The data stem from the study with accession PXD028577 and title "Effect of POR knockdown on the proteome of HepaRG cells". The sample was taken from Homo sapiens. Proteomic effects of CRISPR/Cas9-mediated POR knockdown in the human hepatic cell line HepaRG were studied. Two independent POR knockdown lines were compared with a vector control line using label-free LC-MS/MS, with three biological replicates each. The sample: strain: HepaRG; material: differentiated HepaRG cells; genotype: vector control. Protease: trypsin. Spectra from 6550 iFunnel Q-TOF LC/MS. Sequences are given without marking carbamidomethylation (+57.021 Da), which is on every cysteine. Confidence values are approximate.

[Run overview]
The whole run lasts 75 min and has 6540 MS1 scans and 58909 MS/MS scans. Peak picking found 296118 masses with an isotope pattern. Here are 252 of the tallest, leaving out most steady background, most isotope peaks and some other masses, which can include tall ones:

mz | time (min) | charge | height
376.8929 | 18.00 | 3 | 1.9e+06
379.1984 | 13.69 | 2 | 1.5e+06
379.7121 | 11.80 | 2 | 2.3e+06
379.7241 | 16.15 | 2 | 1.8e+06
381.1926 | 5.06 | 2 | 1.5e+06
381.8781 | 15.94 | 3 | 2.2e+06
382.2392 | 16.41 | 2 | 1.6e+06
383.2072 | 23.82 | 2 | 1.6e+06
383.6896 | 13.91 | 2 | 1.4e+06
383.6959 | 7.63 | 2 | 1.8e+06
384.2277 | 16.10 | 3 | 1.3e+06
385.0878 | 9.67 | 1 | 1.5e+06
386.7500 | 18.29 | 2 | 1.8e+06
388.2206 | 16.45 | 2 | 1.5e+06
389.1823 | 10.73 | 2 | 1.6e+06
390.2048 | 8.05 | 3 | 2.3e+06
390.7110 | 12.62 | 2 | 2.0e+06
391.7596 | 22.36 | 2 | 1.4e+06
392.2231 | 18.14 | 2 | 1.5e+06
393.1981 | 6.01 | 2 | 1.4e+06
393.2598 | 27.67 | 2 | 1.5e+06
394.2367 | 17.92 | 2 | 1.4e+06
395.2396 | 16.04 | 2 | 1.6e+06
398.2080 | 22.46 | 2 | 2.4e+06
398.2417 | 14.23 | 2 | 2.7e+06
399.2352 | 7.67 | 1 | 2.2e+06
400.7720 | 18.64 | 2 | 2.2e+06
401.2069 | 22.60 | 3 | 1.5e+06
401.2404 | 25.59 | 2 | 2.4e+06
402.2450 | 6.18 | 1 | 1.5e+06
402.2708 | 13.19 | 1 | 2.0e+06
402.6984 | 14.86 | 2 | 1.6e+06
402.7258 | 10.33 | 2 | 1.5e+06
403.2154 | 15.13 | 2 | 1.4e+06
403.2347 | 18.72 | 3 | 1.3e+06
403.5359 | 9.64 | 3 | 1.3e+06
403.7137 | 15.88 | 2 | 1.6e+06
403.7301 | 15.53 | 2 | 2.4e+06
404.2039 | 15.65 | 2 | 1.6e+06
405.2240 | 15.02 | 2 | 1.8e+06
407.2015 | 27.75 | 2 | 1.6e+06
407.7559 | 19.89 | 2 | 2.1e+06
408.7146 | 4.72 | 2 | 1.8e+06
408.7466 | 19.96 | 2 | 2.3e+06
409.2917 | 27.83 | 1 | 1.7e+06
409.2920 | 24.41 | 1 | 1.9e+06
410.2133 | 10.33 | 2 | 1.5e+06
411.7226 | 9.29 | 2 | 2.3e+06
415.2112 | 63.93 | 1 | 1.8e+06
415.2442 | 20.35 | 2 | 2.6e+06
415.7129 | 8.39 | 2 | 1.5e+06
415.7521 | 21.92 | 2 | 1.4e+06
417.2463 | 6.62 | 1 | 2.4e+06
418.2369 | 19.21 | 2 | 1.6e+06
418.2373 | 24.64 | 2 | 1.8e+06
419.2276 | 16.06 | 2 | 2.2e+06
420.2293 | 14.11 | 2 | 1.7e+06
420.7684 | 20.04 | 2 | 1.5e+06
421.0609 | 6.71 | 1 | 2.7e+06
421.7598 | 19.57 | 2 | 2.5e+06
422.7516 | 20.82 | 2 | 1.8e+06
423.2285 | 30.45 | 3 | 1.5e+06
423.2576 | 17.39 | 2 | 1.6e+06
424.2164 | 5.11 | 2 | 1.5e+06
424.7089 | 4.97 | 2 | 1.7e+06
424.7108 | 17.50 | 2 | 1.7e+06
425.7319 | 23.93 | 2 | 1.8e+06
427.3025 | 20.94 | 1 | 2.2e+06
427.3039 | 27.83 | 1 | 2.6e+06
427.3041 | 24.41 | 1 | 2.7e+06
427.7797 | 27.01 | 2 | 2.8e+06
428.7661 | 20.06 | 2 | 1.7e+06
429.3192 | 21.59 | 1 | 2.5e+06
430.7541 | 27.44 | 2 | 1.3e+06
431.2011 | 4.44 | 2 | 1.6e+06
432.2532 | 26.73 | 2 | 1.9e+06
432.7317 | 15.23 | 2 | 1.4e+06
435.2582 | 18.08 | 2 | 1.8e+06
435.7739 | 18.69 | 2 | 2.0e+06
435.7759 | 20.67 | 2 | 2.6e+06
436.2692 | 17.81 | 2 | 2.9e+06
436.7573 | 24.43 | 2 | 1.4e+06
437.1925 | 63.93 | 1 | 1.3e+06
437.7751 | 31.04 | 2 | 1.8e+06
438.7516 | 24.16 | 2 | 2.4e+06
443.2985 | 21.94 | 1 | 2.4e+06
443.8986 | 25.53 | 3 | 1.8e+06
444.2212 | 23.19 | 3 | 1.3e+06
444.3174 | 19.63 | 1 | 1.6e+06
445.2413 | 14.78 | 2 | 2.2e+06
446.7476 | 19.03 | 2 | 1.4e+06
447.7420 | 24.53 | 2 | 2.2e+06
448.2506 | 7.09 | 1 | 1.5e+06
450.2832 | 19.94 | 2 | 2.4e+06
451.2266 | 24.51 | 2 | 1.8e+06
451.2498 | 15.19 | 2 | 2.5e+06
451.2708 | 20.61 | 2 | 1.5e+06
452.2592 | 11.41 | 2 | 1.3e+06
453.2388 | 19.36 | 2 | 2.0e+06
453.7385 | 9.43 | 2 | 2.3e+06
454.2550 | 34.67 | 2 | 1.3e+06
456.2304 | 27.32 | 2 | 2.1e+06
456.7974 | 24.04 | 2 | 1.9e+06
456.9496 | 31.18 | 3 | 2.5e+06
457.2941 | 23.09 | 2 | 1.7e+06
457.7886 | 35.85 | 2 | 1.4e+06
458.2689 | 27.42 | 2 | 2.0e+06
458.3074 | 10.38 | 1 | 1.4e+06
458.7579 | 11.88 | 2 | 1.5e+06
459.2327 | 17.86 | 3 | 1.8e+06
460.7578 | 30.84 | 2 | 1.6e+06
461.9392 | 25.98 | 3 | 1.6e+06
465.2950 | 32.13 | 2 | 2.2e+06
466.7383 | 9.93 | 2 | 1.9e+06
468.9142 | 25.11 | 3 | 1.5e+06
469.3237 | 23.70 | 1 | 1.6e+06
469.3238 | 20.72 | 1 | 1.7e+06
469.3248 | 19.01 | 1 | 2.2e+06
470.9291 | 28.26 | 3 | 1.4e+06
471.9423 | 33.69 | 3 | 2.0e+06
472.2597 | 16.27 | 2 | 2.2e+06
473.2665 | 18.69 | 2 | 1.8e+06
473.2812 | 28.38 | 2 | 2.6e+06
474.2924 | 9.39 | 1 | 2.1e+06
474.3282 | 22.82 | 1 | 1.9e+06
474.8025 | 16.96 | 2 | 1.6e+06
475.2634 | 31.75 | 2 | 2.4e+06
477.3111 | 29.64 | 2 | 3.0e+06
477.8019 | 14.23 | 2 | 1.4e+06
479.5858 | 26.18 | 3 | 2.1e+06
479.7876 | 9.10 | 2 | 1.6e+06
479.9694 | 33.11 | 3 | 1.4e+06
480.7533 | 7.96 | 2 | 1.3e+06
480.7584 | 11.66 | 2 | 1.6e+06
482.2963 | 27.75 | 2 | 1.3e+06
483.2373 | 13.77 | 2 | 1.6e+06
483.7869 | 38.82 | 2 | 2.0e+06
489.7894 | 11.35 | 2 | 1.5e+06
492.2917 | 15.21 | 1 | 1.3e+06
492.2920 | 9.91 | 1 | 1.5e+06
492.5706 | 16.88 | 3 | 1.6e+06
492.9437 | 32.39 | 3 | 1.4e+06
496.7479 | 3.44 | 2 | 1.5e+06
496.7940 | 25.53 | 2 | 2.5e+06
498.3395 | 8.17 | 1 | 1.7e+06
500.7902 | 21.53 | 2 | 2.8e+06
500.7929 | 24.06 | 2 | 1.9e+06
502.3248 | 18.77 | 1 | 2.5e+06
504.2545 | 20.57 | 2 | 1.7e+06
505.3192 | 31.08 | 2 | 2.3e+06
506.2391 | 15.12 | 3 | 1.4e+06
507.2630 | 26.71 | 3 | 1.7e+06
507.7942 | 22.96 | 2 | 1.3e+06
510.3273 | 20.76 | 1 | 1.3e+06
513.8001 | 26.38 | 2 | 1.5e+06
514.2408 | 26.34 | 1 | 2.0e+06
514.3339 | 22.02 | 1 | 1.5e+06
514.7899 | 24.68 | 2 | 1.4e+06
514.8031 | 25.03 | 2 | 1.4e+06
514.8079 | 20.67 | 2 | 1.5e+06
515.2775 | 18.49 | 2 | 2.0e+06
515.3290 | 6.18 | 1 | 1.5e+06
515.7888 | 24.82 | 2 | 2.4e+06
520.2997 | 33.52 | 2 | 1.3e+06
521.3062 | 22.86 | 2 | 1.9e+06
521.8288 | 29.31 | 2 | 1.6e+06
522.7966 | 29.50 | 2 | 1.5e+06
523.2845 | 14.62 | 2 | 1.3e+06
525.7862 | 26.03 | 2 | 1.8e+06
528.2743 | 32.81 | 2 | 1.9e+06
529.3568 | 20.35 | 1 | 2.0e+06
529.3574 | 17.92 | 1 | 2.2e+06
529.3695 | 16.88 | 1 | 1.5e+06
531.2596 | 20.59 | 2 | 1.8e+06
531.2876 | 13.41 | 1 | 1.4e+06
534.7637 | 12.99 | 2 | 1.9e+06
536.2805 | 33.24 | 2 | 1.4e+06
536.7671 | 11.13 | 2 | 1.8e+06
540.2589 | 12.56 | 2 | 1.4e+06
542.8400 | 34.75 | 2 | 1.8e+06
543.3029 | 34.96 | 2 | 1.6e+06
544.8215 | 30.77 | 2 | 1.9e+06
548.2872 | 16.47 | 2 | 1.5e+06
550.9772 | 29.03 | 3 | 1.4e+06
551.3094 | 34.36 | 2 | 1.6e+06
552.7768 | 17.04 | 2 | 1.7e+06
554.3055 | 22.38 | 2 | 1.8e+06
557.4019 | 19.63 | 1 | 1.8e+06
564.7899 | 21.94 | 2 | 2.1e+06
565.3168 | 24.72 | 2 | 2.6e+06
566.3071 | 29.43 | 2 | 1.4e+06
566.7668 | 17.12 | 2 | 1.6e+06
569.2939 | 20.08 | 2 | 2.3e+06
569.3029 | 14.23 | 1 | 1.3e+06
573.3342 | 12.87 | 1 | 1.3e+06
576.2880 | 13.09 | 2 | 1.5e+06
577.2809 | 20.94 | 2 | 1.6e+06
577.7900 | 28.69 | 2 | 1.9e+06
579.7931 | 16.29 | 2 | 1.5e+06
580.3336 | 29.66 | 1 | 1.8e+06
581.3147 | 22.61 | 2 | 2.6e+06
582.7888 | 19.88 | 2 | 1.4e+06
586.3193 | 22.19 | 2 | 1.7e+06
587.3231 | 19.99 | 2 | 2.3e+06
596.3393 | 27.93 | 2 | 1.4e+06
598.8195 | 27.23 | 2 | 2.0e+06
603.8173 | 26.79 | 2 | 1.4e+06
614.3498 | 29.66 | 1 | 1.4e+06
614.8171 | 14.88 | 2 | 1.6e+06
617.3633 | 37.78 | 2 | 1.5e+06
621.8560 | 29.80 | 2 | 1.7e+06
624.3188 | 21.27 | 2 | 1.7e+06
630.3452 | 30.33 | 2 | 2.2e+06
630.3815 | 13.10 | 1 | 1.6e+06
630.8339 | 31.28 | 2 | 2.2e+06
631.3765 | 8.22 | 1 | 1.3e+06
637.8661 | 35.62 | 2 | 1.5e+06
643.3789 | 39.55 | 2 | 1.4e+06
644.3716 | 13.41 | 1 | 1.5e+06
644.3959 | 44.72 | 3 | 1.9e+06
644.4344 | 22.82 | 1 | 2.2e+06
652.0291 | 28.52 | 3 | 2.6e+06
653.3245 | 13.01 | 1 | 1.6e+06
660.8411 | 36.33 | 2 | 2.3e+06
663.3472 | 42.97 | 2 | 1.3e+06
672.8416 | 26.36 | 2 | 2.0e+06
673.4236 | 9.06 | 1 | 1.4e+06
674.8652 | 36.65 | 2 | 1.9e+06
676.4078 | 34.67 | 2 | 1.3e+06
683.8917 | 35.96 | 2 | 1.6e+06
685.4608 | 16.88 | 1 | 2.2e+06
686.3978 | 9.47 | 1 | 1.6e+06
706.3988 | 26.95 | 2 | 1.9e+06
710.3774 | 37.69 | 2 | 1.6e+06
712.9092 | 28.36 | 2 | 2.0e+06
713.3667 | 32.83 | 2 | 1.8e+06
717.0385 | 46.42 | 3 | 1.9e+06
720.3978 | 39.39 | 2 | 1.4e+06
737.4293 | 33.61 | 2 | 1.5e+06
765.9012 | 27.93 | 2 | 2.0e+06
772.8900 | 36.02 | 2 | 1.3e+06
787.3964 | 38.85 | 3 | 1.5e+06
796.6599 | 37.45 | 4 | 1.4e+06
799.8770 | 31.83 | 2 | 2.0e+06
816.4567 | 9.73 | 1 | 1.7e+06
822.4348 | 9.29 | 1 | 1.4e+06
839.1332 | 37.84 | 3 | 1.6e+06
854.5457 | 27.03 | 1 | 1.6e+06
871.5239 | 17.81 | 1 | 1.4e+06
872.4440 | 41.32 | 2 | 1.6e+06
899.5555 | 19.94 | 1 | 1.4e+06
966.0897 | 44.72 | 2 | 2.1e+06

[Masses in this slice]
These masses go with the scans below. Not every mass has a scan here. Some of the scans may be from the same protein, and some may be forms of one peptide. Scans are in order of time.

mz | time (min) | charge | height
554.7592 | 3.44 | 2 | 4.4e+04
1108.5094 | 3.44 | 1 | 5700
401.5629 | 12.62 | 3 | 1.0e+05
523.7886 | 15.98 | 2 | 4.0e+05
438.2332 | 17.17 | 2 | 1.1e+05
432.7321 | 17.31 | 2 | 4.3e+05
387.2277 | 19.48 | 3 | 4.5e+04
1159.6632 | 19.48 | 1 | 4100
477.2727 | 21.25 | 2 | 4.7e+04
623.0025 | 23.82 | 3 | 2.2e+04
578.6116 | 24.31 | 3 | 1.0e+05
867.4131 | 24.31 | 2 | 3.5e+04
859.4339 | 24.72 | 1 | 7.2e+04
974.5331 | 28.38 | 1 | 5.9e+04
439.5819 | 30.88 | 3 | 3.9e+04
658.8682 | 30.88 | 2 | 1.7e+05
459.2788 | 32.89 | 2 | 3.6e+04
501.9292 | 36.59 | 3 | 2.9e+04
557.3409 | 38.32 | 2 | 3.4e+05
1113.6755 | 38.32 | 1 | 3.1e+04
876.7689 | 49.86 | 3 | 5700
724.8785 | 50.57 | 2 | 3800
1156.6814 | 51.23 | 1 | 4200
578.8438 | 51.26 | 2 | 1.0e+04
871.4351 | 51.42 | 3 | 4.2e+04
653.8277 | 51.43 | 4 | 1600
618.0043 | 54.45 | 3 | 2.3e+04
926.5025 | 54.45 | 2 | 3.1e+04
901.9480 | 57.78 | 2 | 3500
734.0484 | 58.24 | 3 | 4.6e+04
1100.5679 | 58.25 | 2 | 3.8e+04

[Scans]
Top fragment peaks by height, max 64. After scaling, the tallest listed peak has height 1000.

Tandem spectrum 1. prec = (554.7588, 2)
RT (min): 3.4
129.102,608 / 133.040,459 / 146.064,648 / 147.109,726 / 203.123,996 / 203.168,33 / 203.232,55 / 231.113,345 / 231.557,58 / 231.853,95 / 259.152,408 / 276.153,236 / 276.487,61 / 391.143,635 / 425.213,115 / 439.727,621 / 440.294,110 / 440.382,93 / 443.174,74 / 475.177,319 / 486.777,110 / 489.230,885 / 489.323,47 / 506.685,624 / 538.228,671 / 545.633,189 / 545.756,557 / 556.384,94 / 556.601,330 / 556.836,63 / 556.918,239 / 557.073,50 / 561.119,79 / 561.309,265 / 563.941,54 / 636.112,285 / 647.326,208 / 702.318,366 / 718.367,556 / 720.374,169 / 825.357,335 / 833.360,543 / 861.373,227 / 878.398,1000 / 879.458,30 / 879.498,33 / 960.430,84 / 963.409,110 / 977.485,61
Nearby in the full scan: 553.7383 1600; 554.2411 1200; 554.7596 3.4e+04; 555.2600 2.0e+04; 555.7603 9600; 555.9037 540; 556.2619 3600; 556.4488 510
Potential peptides:
  MVCANKEEK	0.99
Peak assignments:
147.109 y1
276.153 y2
647.326 y5
718.367 y6
878.398 y7
489.230 y8^2
231.113 b2
391.143 b3
833.360 b7
129.102 y1-H2O
861.373 y7-NH3
960.430 y8-NH3
203.123 a2
545.756 precursor-H2O^2
133.040 imm(C(cam))

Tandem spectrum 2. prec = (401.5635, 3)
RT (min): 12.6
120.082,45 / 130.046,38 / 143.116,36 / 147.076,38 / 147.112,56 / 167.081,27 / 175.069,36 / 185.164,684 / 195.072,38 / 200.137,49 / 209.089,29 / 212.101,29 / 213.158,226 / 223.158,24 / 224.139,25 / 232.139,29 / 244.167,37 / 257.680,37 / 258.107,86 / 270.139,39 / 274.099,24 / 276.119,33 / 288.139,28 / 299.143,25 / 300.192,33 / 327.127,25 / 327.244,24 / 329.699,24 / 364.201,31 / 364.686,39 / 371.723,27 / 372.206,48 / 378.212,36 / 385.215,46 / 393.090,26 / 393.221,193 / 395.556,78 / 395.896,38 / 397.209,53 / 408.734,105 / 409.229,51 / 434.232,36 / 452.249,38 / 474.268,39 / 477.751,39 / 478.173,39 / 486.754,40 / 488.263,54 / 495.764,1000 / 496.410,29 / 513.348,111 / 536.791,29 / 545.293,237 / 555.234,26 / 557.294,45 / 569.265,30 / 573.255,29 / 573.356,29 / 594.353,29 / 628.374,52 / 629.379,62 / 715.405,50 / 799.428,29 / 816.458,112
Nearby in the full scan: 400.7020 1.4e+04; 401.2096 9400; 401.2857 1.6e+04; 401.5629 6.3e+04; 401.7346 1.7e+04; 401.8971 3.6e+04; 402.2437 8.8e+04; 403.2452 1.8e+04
Potential peptides:
  LVSSTSDLPKR	0.99
Peak assignments:
513.348 y4
628.374 y5
715.405 y6
816.458 y7
408.734 y7^2
452.249 y8^2
495.764 y9^2
545.293 y10^2
213.158 b2
300.192 b3
488.263 b5
799.428 y7-NH3
486.754 y9-H2O^2
536.791 y10-NH3^2
557.294 b6-H2O
185.164 a2
395.556 precursor-H2O^3
147.076 int. SS-CO
175.069 int. SS
258.107 int. SST-H2O
276.119 int. SST

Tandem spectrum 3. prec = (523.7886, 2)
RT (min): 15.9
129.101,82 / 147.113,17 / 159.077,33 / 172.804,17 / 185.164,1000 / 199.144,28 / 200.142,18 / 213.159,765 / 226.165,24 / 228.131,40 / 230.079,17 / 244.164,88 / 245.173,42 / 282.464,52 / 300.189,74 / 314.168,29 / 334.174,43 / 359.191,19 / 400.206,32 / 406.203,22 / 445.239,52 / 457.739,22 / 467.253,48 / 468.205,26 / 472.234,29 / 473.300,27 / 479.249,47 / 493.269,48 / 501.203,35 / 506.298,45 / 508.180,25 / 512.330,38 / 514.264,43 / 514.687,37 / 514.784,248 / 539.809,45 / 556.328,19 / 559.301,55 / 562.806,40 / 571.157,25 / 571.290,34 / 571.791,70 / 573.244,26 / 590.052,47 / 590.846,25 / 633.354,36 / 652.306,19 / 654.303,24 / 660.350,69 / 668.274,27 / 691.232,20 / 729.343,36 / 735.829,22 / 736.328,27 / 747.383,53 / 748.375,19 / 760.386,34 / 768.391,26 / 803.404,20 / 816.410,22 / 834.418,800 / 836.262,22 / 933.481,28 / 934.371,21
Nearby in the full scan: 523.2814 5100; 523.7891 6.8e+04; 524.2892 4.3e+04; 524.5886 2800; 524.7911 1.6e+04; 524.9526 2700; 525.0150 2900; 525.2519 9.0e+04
Against scan 2, the neutral mass is about 156.11 Da lighter. Shared peaks include scan 2's b2 and b3. Moved by the same mass, divided by the ion's charge: scan 2's y6 to 559.301 (y5 here), y7 to 660.350 (y6 here), y10^2 to 467.253 (y9^2 here).
Potential peptides:
  LVSSTSDLPK	0.99
Peak assignments:
147.113 y1
244.164 y2
559.301 y5
660.350 y6
747.383 y7
834.418 y8
933.481 y9
467.253 y9^2
213.159 b2
300.189 b3
803.404 b8
129.101 y1-H2O
816.410 y8-H2O
185.164 a2
514.784 precursor-H2O^2

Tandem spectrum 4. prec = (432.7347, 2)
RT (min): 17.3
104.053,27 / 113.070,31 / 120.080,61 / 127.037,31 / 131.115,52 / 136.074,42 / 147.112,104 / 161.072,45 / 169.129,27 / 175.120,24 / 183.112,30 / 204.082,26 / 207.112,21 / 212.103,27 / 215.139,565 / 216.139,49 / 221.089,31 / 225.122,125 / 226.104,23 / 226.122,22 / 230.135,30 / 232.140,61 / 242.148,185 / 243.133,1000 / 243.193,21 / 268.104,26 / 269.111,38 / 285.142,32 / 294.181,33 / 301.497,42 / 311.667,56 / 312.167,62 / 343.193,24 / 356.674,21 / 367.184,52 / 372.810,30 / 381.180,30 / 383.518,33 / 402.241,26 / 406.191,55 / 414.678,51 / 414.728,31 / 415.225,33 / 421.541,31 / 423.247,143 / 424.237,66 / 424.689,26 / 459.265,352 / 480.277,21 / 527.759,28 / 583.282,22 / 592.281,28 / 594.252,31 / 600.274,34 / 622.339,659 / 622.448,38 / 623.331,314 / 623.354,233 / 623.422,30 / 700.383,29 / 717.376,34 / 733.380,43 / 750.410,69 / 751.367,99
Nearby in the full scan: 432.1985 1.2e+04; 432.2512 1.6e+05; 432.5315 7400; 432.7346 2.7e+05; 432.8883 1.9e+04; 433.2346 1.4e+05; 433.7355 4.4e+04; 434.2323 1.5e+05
Potential peptides:
  LEYGGLGR	0.90
Peak assignments:
175.120 y1
232.140 y2
402.241 y4
459.265 y5
230.135 y5^2
622.339 y6
311.667 y6^2
751.367 y7
243.133 b2
406.191 b3
367.184 y7-H2O^2
225.122 b2-H2O
215.139 a2
221.089 int. YG
136.074 imm(Y)
226.122 b2-H2O isotope

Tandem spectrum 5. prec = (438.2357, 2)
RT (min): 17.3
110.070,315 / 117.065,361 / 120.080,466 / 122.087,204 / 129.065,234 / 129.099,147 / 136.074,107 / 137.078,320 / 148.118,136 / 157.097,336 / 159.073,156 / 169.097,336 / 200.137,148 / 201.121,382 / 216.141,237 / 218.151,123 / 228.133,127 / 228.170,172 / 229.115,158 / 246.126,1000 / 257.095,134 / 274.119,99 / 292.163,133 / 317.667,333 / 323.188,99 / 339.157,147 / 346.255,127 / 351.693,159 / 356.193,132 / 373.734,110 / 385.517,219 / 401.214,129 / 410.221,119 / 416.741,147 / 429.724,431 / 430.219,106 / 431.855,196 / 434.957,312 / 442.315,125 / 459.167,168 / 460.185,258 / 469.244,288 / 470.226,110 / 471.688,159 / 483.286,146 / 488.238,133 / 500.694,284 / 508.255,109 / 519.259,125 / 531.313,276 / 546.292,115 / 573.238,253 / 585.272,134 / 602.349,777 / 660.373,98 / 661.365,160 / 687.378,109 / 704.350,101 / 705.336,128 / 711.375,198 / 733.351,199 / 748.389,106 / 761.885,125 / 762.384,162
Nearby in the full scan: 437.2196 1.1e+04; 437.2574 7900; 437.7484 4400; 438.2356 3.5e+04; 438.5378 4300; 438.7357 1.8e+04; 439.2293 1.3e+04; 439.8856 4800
Potential peptides:
  CLADAVVK	0.90
Peak assignments:
531.313 y5
602.349 y6
274.119 b2
460.185 b4
228.170 y2-H2O
200.137 y4-NH3^2
246.126 a2
429.724 precursor-NH3^2

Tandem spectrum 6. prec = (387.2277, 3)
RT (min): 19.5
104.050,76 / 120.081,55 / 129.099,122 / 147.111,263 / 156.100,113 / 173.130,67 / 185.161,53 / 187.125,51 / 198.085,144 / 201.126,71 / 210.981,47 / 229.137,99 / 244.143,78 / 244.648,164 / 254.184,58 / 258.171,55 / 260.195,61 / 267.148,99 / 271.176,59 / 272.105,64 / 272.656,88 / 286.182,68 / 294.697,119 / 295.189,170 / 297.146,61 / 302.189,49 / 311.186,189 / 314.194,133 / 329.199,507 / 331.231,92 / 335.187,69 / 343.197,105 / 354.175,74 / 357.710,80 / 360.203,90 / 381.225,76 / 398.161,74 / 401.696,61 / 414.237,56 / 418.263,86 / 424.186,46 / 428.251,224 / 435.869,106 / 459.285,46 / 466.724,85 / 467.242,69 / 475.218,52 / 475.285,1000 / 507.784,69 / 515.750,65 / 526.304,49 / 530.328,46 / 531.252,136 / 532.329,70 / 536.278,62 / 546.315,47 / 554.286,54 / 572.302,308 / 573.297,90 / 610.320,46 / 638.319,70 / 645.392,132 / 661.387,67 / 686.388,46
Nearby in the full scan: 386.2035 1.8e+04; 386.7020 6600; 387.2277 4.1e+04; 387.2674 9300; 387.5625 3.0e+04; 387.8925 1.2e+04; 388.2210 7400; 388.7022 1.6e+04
Potential peptides:
  GKELSGLGSALK	0.99
Peak assignments:
147.111 y1
260.195 y2
331.231 y3
418.263 y4
475.285 y5
645.392 y7
428.251 b4
572.302 b6
343.197 b7^2
201.126 y4-NH3^2
314.194 y7-H2O^2
357.710 y8-H2O^2
554.286 b6-H2O
381.225 precursor-H2O^3

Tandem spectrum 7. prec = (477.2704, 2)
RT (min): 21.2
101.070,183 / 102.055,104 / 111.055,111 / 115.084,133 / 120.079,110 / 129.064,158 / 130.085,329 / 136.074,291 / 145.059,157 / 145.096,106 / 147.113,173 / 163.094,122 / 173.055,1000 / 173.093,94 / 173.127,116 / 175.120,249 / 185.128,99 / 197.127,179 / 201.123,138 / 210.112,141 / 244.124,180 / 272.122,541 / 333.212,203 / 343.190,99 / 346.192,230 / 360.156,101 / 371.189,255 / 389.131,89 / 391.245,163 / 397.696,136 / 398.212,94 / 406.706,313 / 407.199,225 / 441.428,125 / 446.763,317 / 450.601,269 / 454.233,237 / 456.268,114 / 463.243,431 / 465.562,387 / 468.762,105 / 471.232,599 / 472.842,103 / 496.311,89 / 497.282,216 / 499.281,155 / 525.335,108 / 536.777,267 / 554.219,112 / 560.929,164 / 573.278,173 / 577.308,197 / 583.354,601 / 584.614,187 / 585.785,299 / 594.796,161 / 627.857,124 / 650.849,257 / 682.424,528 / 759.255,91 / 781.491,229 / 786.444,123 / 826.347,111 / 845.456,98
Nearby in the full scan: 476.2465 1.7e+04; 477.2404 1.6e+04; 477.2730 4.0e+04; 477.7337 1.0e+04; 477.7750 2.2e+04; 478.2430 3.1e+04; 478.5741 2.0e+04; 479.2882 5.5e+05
Potential peptides:
  (carb)-EVVSHVIK	0.80
  other	0.20
Peak assignments:
147.113 y1
583.354 y5
682.424 y6
781.491 y7
391.245 y7^2
173.055 b1
272.122 b2
371.189 b3
130.085 y1-NH3
145.059 a1
468.762 precursor-NH3^2
102.055 imm(E)

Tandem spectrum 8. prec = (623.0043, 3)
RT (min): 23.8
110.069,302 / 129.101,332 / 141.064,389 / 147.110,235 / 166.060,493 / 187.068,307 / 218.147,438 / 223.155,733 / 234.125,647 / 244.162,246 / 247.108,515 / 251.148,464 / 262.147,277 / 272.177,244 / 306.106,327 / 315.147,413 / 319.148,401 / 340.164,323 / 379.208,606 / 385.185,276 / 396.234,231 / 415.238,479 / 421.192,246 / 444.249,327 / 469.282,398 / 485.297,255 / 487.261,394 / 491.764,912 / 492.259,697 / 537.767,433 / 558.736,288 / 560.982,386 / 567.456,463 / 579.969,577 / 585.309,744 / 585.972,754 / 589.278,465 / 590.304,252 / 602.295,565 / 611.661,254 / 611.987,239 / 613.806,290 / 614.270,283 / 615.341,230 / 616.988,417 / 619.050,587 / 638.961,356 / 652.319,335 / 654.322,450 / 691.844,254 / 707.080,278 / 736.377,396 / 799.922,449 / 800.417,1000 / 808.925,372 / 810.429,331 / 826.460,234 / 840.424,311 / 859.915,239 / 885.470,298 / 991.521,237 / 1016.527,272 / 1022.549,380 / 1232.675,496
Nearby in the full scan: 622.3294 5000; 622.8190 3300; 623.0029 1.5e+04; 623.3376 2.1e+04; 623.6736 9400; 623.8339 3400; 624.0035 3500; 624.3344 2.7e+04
Potential peptides:
  LHQQQPLHPEWAALAK	0.70
  other	0.30
Peak assignments:
147.110 y1
218.147 y2
885.470 y8
1022.549 y9
1232.675 y11
808.925 y14^2
585.309 y15^3
251.148 b2
379.208 b3
491.764 b8^2
129.101 y1-H2O
736.377 y13-NH3^2
799.922 y14-H2O^2
800.417 y14-NH3^2
223.155 a2
616.988 precursor-H2O^3
110.069 imm(H)

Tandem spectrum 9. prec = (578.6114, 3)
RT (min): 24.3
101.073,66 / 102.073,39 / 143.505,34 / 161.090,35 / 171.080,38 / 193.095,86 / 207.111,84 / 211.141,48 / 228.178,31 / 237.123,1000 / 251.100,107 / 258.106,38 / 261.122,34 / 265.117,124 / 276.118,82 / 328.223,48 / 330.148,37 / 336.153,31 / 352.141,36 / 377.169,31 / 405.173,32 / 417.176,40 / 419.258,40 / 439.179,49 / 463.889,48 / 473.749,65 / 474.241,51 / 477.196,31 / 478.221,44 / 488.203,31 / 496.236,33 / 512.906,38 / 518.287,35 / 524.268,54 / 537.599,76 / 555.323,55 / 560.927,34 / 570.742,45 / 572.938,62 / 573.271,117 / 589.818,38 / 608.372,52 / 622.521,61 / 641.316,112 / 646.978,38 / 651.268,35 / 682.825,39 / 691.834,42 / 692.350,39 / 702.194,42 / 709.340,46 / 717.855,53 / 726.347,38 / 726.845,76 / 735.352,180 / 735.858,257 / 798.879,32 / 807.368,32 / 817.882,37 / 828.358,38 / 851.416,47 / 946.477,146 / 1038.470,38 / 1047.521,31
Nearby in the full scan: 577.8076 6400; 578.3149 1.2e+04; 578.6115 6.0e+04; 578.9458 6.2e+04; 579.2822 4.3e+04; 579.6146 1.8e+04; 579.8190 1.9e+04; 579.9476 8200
Potential peptides:
  TYSTSFTPMYHAVTK	0.90
Peak assignments:
555.323 y5
946.477 y8
473.749 y8^2
1047.521 y9
524.268 y9^2
641.316 y11^2
691.834 y12^2
735.352 y13^2
265.117 b2
682.825 y12-H2O^2
726.347 y13-H2O^2
726.845 y13-NH3^2
237.123 a2
572.938 precursor-NH3^3
251.100 int. YS
258.106 int. STS-H2O
276.118 int. STS
330.148 int. TPM
336.153 int. TSF
439.179 int. YSTS
573.271 precursor-NH3^3 isotope
735.858 y13^2 isotope

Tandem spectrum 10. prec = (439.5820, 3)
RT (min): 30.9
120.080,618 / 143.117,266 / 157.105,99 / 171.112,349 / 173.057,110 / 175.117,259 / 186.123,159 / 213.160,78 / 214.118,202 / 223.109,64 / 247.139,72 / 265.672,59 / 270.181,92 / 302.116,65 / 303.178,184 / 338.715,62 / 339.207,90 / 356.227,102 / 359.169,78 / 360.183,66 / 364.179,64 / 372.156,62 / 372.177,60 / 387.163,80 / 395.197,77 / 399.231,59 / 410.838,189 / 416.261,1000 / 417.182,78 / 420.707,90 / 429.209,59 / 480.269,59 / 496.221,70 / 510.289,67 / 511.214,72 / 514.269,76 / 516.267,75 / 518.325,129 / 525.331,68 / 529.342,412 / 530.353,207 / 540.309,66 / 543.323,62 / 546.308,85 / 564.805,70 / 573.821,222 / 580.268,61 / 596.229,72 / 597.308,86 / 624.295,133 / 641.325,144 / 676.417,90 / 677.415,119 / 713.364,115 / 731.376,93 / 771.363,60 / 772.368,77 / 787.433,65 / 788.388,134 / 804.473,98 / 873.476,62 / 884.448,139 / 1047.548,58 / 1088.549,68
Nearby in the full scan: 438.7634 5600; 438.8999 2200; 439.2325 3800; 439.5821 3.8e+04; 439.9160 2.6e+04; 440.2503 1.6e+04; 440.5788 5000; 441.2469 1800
Potential peptides:
  GIVNEQFLLQR	0.99
Peak assignments:
175.117 y1
303.178 y2
416.261 y3
529.342 y4
676.417 y5
338.715 y5^2
804.473 y6
1047.548 y8
573.821 y9^2
171.112 b2
270.181 b3
641.325 b6
788.388 b7
399.231 y3-NH3
787.433 y6-NH3
564.805 y9-H2O^2
624.295 b6-NH3
771.363 b7-NH3
884.448 b8-NH3
143.117 a2
186.123 int. VN-CO
213.160 int. IV
214.118 int. VN
120.080 imm(F)

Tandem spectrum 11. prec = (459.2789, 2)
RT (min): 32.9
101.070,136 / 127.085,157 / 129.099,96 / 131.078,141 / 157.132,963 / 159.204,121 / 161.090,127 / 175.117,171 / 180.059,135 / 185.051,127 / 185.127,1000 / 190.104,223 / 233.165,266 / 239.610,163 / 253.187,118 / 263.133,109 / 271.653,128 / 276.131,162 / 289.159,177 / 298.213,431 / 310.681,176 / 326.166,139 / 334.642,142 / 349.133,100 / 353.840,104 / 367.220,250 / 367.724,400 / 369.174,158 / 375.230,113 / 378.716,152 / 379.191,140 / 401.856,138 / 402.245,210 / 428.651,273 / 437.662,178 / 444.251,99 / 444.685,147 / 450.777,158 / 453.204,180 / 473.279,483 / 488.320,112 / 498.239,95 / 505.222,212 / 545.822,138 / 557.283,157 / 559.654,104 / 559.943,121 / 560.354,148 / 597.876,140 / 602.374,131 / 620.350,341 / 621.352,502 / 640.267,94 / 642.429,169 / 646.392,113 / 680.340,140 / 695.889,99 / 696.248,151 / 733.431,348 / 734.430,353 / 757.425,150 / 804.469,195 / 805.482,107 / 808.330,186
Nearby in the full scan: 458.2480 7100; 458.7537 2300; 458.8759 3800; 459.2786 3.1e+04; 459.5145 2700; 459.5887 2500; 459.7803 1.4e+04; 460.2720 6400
Potential peptides:
  LALFALNR	0.90
Peak assignments:
175.117 y1
289.159 y2
402.245 y3
473.279 y4
620.350 y5
310.681 y5^2
733.431 y6
367.220 y6^2
804.469 y7
185.127 b2
298.213 b3
157.132 a2

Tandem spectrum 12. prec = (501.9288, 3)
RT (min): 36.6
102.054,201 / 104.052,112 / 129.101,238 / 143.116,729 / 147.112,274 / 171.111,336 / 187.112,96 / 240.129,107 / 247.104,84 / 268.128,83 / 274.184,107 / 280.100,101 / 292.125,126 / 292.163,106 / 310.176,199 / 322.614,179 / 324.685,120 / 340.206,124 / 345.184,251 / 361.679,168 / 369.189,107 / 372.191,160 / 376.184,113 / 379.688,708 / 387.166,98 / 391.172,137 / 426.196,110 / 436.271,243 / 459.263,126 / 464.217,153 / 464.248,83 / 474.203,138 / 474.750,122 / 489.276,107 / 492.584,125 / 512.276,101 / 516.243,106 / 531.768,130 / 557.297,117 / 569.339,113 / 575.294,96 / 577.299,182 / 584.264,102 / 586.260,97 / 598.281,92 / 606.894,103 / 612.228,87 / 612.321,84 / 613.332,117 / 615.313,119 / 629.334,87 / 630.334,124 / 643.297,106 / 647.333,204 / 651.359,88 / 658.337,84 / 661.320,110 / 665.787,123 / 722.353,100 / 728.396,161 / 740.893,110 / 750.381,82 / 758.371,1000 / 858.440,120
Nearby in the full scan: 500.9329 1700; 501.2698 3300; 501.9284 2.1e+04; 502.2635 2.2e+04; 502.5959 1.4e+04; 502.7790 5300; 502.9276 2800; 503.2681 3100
Potential peptides:
  GLEFLSVPSTYYK	0.99
Peak assignments:
147.112 y1
310.176 y2
661.320 y5
758.371 y6
379.688 y6^2
171.111 b2
647.333 b6
129.101 y1-H2O
292.163 y2-H2O
643.297 y5-H2O
658.337 y11-H2O^2
629.334 b6-H2O
728.396 b7-H2O
143.116 a2
102.054 imm(E)

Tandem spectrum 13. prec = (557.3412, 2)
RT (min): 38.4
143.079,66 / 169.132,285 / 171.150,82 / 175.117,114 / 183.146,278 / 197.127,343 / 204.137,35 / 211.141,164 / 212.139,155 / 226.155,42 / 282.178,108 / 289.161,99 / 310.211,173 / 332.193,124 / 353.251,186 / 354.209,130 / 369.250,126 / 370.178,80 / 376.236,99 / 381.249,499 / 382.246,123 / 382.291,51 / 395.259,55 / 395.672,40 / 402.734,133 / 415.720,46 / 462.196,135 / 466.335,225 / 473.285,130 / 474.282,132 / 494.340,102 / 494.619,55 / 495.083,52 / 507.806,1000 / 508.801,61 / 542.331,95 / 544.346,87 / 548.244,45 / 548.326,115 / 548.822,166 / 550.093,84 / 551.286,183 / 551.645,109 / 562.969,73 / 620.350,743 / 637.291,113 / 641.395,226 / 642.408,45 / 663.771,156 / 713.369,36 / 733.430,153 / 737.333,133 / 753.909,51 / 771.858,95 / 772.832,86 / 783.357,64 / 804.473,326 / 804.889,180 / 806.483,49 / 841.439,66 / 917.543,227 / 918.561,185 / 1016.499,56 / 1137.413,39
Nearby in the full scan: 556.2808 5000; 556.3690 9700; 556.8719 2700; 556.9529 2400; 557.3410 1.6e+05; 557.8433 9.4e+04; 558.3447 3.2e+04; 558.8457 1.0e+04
Compared with scan 11, this peptide measures about 196.12 Da heavier. Shared peaks include that scan's y1, y2, y4, y5, y6 and y7. Moved by the same mass: that scan's b2 to 381.249 (b4 here), b3 to 494.340 (b5 here).
Potential peptides:
  VPLALFALNR	0.99
Peak assignments:
175.117 y1
289.161 y2
473.285 y4
620.350 y5
733.430 y6
804.473 y7
402.734 y7^2
917.543 y8
507.806 y9^2
197.127 b2
310.211 b3
381.249 b4
494.340 b5
641.395 b6
169.132 a2
353.251 a4
466.335 a5
548.326 precursor-H2O^2
548.822 precursor-NH3^2
211.141 int. PL
282.178 int. PLA
332.193 int. ALF
542.331 int. PLALF

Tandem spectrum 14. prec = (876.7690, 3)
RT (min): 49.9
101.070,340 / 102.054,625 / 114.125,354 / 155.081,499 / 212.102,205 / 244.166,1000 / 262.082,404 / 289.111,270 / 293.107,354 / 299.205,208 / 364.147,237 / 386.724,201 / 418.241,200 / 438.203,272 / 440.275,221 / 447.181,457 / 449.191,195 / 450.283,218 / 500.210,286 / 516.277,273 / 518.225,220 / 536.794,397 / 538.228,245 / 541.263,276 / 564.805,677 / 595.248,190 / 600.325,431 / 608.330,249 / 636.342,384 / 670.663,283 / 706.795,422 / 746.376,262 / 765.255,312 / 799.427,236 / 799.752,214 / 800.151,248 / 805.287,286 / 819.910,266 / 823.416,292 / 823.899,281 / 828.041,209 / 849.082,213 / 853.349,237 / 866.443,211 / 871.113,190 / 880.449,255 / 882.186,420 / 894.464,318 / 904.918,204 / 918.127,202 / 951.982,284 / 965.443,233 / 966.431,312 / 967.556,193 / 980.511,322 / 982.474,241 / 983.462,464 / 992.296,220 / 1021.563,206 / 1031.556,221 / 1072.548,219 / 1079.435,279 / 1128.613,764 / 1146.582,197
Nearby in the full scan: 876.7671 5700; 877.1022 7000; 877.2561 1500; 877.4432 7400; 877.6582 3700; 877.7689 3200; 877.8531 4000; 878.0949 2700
Potential peptides:
  M(ox)NYIGQFLPGYEAPAFMDPLLPK	0.90
Peak assignments:
244.166 y2
1031.556 y9
516.277 y9^2
1128.613 y10
564.805 y10^2
600.325 y11^2
746.376 y13^2
823.416 y15^2
262.082 b2
538.228 b4
595.248 b5
983.462 b8
853.349 b7-NH3
965.443 b8-H2O
966.431 b8-NH3
364.147 int. YEA
447.181 int. PGYE
518.225 int. PGYEA
101.070 imm(Q)
102.054 imm(E)

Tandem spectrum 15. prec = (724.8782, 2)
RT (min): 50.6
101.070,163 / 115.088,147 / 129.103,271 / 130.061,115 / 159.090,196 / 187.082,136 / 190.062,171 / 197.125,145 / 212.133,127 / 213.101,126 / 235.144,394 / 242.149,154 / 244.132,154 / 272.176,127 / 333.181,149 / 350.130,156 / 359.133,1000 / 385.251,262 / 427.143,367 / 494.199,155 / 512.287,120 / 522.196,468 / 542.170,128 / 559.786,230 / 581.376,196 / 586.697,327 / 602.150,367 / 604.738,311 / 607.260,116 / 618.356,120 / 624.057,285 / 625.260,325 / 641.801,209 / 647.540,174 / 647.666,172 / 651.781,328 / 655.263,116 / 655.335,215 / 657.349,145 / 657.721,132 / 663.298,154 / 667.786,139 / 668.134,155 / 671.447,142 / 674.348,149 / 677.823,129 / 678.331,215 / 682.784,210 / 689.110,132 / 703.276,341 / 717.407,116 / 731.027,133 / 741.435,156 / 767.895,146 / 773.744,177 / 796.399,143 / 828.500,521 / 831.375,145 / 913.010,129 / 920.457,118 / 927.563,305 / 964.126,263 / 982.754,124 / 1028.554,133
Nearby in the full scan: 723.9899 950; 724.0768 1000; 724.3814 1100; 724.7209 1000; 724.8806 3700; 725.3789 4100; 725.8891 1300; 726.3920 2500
Potential peptides:
  (carb)-WEYVPLGPFLGK	0.40
  other	0.60
Peak assignments:
618.356 y6
828.500 y8
927.563 y9
359.133 b2
522.196 b3
129.103 y1-H2O
494.199 a3
512.287 int. PLGPF
159.090 imm(W)

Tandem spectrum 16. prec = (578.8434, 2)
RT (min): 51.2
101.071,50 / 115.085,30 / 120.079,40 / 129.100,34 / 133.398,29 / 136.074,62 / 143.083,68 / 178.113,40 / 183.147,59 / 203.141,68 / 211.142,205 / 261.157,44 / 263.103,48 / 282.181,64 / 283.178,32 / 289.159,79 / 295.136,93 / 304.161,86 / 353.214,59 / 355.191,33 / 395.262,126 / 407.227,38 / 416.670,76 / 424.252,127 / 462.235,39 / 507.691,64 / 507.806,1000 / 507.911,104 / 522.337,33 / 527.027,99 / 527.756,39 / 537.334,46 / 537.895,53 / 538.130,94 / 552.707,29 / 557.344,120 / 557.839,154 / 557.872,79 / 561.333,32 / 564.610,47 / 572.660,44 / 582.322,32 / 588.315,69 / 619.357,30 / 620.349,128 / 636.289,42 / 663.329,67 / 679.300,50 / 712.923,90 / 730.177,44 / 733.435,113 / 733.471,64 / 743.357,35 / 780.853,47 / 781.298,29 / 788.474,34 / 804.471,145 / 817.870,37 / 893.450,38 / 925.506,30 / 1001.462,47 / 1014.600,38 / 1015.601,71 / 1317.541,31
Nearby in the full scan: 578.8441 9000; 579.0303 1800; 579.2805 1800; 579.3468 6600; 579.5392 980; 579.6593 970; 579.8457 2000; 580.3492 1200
Relative to scan 13, this peptide measures about 43.00 Da heavier. Shared peaks include scan 13's y2, y5, y6, y7 and y9^2. Shifted by that mass: that scan's b3 to 353.214, b4 to 424.252, b5 to 537.334.
Potential peptides:
  (carb)-VPLALFALNR	0.90
Peak assignments:
289.159 y2
620.349 y5
733.435 y6
804.471 y7
1014.600 y9
507.806 y9^2
143.083 b1
353.214 b3
424.252 b4
537.334 b5
115.085 a1
282.181 int. PLA
395.262 int. PLAL
120.079 imm(F)

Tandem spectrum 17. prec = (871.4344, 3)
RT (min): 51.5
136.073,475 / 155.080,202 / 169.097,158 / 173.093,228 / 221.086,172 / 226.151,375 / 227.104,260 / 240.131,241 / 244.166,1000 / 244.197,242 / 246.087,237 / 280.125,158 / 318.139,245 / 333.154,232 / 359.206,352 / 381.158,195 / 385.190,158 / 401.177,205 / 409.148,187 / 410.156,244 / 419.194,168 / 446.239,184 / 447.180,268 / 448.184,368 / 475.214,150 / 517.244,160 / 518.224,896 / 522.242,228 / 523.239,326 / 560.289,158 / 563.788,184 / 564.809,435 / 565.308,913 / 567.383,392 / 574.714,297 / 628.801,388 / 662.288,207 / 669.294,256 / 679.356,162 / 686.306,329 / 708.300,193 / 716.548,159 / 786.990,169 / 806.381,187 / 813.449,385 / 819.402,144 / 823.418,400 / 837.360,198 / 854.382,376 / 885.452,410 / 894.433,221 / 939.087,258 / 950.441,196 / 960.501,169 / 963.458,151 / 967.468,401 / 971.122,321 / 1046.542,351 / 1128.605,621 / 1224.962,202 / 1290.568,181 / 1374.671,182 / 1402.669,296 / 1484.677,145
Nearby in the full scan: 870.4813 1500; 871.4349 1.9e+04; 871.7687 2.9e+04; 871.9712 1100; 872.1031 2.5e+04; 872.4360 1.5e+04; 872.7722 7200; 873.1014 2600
Relative to scan 14, this peptide measures about 16.00 Da lighter. Shared peaks include that scan's y2, y10, y10^2 and y15^2. Moved by the same mass: scan 14's b8 to 967.468.
Potential peptides:
  MNYIGQFLPGYEAPAFMDPLLPK	0.90
Peak assignments:
244.166 y2
567.383 y5
813.449 y7
960.501 y8
1128.605 y10
564.809 y10^2
823.418 y15^2
246.087 b2
409.148 b3
522.242 b4
854.382 b7
967.468 b8
1484.677 b13
837.360 b7-NH3
950.441 b8-NH3
381.158 a3
240.131 int. APA
333.154 int. GQF
446.239 int. IGQF
518.224 int. PGYEA
136.073 imm(Y)

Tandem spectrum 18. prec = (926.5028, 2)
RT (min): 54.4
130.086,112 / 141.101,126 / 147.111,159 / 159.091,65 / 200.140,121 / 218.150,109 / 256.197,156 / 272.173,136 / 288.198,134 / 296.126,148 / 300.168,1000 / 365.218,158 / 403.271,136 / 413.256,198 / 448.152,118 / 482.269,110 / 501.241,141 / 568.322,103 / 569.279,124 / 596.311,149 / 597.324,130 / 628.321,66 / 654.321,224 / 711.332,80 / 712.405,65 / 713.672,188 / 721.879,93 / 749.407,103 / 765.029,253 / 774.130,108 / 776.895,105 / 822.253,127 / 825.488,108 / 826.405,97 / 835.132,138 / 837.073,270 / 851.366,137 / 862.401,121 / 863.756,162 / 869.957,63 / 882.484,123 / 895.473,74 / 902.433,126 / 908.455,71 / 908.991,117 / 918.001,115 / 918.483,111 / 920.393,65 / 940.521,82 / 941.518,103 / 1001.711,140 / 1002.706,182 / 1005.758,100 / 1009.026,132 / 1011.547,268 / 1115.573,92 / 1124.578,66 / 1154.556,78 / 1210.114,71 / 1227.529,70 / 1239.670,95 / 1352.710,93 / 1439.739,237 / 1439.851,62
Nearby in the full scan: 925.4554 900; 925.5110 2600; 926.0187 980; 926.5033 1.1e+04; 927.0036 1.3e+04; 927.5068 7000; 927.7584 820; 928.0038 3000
Potential peptides:
  LWISNGGLADIFTVFAK	0.99
Peak assignments:
147.111 y1
218.150 y2
365.218 y3
712.405 y6
825.488 y7
940.521 y8
1011.547 y9
1352.710 y13
1439.739 y14
869.957 y16^2
300.168 b2
413.256 b3
130.086 y1-NH3
200.140 y2-H2O
482.269 b4-H2O
596.311 b5-H2O
654.321 b6-NH3
711.332 b7-NH3
895.473 b9-NH3
272.173 a2
918.001 precursor-NH3^2
159.091 imm(W)

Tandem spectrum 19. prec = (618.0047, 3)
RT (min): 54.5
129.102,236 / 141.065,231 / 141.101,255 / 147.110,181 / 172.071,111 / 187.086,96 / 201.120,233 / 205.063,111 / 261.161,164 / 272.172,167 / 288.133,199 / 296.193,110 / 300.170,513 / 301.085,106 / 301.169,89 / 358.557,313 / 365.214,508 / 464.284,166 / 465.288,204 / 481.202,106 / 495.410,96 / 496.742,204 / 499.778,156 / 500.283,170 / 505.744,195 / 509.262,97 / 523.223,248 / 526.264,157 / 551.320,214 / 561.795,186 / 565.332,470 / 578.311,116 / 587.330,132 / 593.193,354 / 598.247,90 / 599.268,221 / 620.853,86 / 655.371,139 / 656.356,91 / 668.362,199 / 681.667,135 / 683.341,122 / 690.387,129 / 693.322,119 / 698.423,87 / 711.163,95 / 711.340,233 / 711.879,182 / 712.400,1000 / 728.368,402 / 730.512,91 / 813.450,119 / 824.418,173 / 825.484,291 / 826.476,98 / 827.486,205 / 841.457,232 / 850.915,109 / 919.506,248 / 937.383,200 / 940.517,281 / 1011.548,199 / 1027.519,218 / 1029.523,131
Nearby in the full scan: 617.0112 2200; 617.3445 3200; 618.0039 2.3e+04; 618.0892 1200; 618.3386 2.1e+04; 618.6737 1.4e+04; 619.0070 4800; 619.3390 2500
The same neutral mass as scan 18, in a different charge state and at about the same time. Recurring here: scan 18's b2, y1, y3, y6, y7, y8 and y9.
Potential peptides:
  LWISNGGLADIFTVFAK	0.99
Peak assignments:
147.110 y1
365.214 y3
464.284 y4
565.332 y5
712.400 y6
825.484 y7
940.517 y8
1011.548 y9
300.170 b2
500.283 b4
728.368 b7
841.457 b8
1027.519 b10
129.102 y1-H2O
201.120 y2-NH3
711.340 b7-NH3
824.418 b8-NH3
272.172 a2
172.071 int. NG
261.161 int. IF

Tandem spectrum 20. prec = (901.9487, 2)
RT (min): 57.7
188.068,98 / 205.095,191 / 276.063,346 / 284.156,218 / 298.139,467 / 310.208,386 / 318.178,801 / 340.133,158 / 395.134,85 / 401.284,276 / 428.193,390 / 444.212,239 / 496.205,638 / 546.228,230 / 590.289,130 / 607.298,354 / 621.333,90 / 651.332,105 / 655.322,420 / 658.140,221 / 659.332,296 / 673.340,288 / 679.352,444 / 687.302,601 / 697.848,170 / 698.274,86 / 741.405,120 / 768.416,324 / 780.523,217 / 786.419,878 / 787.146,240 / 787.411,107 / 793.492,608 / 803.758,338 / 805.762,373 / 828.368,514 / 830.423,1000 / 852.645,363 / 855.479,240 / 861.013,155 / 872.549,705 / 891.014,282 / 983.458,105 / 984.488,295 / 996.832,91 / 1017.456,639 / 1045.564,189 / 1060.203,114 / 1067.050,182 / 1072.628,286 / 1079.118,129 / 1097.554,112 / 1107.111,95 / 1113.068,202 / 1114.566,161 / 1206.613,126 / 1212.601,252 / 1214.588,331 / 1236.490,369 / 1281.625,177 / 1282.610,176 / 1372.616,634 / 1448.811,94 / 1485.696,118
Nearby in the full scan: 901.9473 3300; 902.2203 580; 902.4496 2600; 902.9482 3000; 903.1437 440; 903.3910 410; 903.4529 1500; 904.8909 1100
Potential peptides:
  LPVMTMIPDVDCLLW	0.99
Peak assignments:
205.095 y1
318.178 y2
1017.456 y8
310.208 b3
673.340 b6
786.419 b7
1097.554 b10
1212.601 b11
1372.616 b12
1485.696 b13
655.322 b6-H2O
768.416 b7-H2O

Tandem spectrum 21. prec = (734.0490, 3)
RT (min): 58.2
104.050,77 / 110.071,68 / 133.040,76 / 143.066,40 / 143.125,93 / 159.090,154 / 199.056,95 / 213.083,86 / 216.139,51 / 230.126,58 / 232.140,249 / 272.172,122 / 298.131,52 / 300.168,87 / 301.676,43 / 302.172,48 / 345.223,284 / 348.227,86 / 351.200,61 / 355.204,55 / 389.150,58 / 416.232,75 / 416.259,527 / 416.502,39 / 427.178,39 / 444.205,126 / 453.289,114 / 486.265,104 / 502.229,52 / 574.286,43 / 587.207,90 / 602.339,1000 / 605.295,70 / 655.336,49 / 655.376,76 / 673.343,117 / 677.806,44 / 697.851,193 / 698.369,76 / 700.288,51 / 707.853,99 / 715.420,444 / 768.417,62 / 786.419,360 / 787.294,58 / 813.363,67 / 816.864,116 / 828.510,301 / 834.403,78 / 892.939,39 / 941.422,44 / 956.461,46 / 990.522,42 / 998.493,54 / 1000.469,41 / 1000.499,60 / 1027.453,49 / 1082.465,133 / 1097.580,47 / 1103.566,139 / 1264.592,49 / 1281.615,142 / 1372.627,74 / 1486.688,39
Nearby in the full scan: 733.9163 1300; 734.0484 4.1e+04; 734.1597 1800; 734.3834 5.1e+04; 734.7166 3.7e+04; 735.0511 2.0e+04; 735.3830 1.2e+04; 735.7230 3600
Against scan 20, this peptide measures about 397.24 Da heavier. The peaks in common include scan 20's b6, b7 and b12. Shifted by that mass: scan 20's y1 to 602.339 (y5 here), y2 to 715.420 (y6 here).
Potential peptides:
  LPVMTMIPDVDCLLWAIGR	0.99
Peak assignments:
232.140 y2
345.223 y3
416.259 y4
602.339 y5
301.676 y5^2
715.420 y6
828.510 y7
1103.566 y9
707.853 y12^2
673.343 b6
786.419 b7
998.493 b9
1097.580 b10
1372.627 b12
486.265 y8-NH3^2
655.336 b6-H2O
768.417 b7-H2O
300.168 int. LW
389.150 int. DCL
427.178 int. PDVD
502.229 int. DCLL
587.207 int. PDVDC
104.050 imm(M)
159.090 imm(W)

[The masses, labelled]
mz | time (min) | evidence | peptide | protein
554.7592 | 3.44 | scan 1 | MVCANKEEK | GSR
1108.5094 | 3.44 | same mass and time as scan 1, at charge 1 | MVCANKEEK | GSR
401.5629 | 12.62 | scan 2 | LVSSTSDLPKR | HMGCS2
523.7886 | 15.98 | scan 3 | LVSSTSDLPK | HMGCS2
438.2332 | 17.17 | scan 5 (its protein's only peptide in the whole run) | CLADAVVK | MICOS10 (rests on one peptide)
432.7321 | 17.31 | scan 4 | LEYGGLGR | CMBL
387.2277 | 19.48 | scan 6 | GKELSGLGSALK | ACADVL
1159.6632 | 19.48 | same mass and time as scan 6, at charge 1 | GKELSGLGSALK | ACADVL
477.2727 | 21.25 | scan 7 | (carb)-EVVSHVIK (uncertain) | HPD, if the peptide is right
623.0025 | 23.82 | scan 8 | LHQQQPLHPEWAALAK (uncertain) | MMUT, if the peptide is right
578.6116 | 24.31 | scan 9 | TYSTSFTPMYHAVTK | GSR
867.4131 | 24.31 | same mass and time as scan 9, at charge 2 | TYSTSFTPMYHAVTK | GSR
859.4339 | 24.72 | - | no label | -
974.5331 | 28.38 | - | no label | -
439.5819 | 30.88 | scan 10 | GIVNEQFLLQR | ACADVL
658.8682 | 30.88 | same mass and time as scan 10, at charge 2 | GIVNEQFLLQR | ACADVL
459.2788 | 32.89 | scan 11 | LALFALNR | PEPD
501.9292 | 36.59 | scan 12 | GLEFLSVPSTYYK | HPD
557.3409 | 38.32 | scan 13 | VPLALFALNR | PEPD
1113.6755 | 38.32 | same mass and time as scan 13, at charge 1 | VPLALFALNR | PEPD
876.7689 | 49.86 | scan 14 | M(ox)NYIGQFLPGYEAPAFMDPLLPK | HPD
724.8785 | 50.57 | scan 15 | (carb)-WEYVPLGPFLGK (only a guess) | FAH, if the peptide is right
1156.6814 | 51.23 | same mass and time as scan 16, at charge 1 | (carb)-VPLALFALNR | PEPD
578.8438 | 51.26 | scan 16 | (carb)-VPLALFALNR | PEPD
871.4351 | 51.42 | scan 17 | MNYIGQFLPGYEAPAFMDPLLPK | HPD
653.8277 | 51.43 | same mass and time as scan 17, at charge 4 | MNYIGQFLPGYEAPAFMDPLLPK | HPD
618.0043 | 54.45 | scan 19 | LWISNGGLADIFTVFAK | ACADVL
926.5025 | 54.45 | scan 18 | LWISNGGLADIFTVFAK | ACADVL
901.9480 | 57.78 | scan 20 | LPVMTMIPDVDCLLW | GSR
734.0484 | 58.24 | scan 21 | LPVMTMIPDVDCLLWAIGR | GSR
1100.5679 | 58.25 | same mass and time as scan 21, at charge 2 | LPVMTMIPDVDCLLWAIGR | GSR

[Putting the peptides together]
- Scans 1, 9, 20 and 21: 4 peptides of Glutathione reductase, mitochondrial (GSR, P00390). These scans cover residues 317-335, 442-456 and 465-473 of its 522 residues.
- Scans 2 and 3: 2 peptides of Hydroxymethylglutaryl-CoA synthase, mitochondrial (HMGCS2, P54868). These scans cover residues 438-448 of its 508 residues.
- Scans 6, 10, 18 and 19: 3 peptides of Very long-chain specific acyl-CoA dehydrogenase, mitochondrial (ACADVL, P49748). These scans cover residues 248-264, 481-492 and 557-567 of its 655 residues.
- Scans 11, 13 and 16: 2 peptides of Xaa-Pro dipeptidase (PEPD, P12955). These scans cover residues 18-27 of its 493 residues.
- Scans 12, 14 and 17: 2 peptides of 4-hydroxyphenylpyruvate dioxygenase (HPD, P32754). These scans cover residues 150-172 and 285-297 of its 393 residues. Scan 7 may belong here too.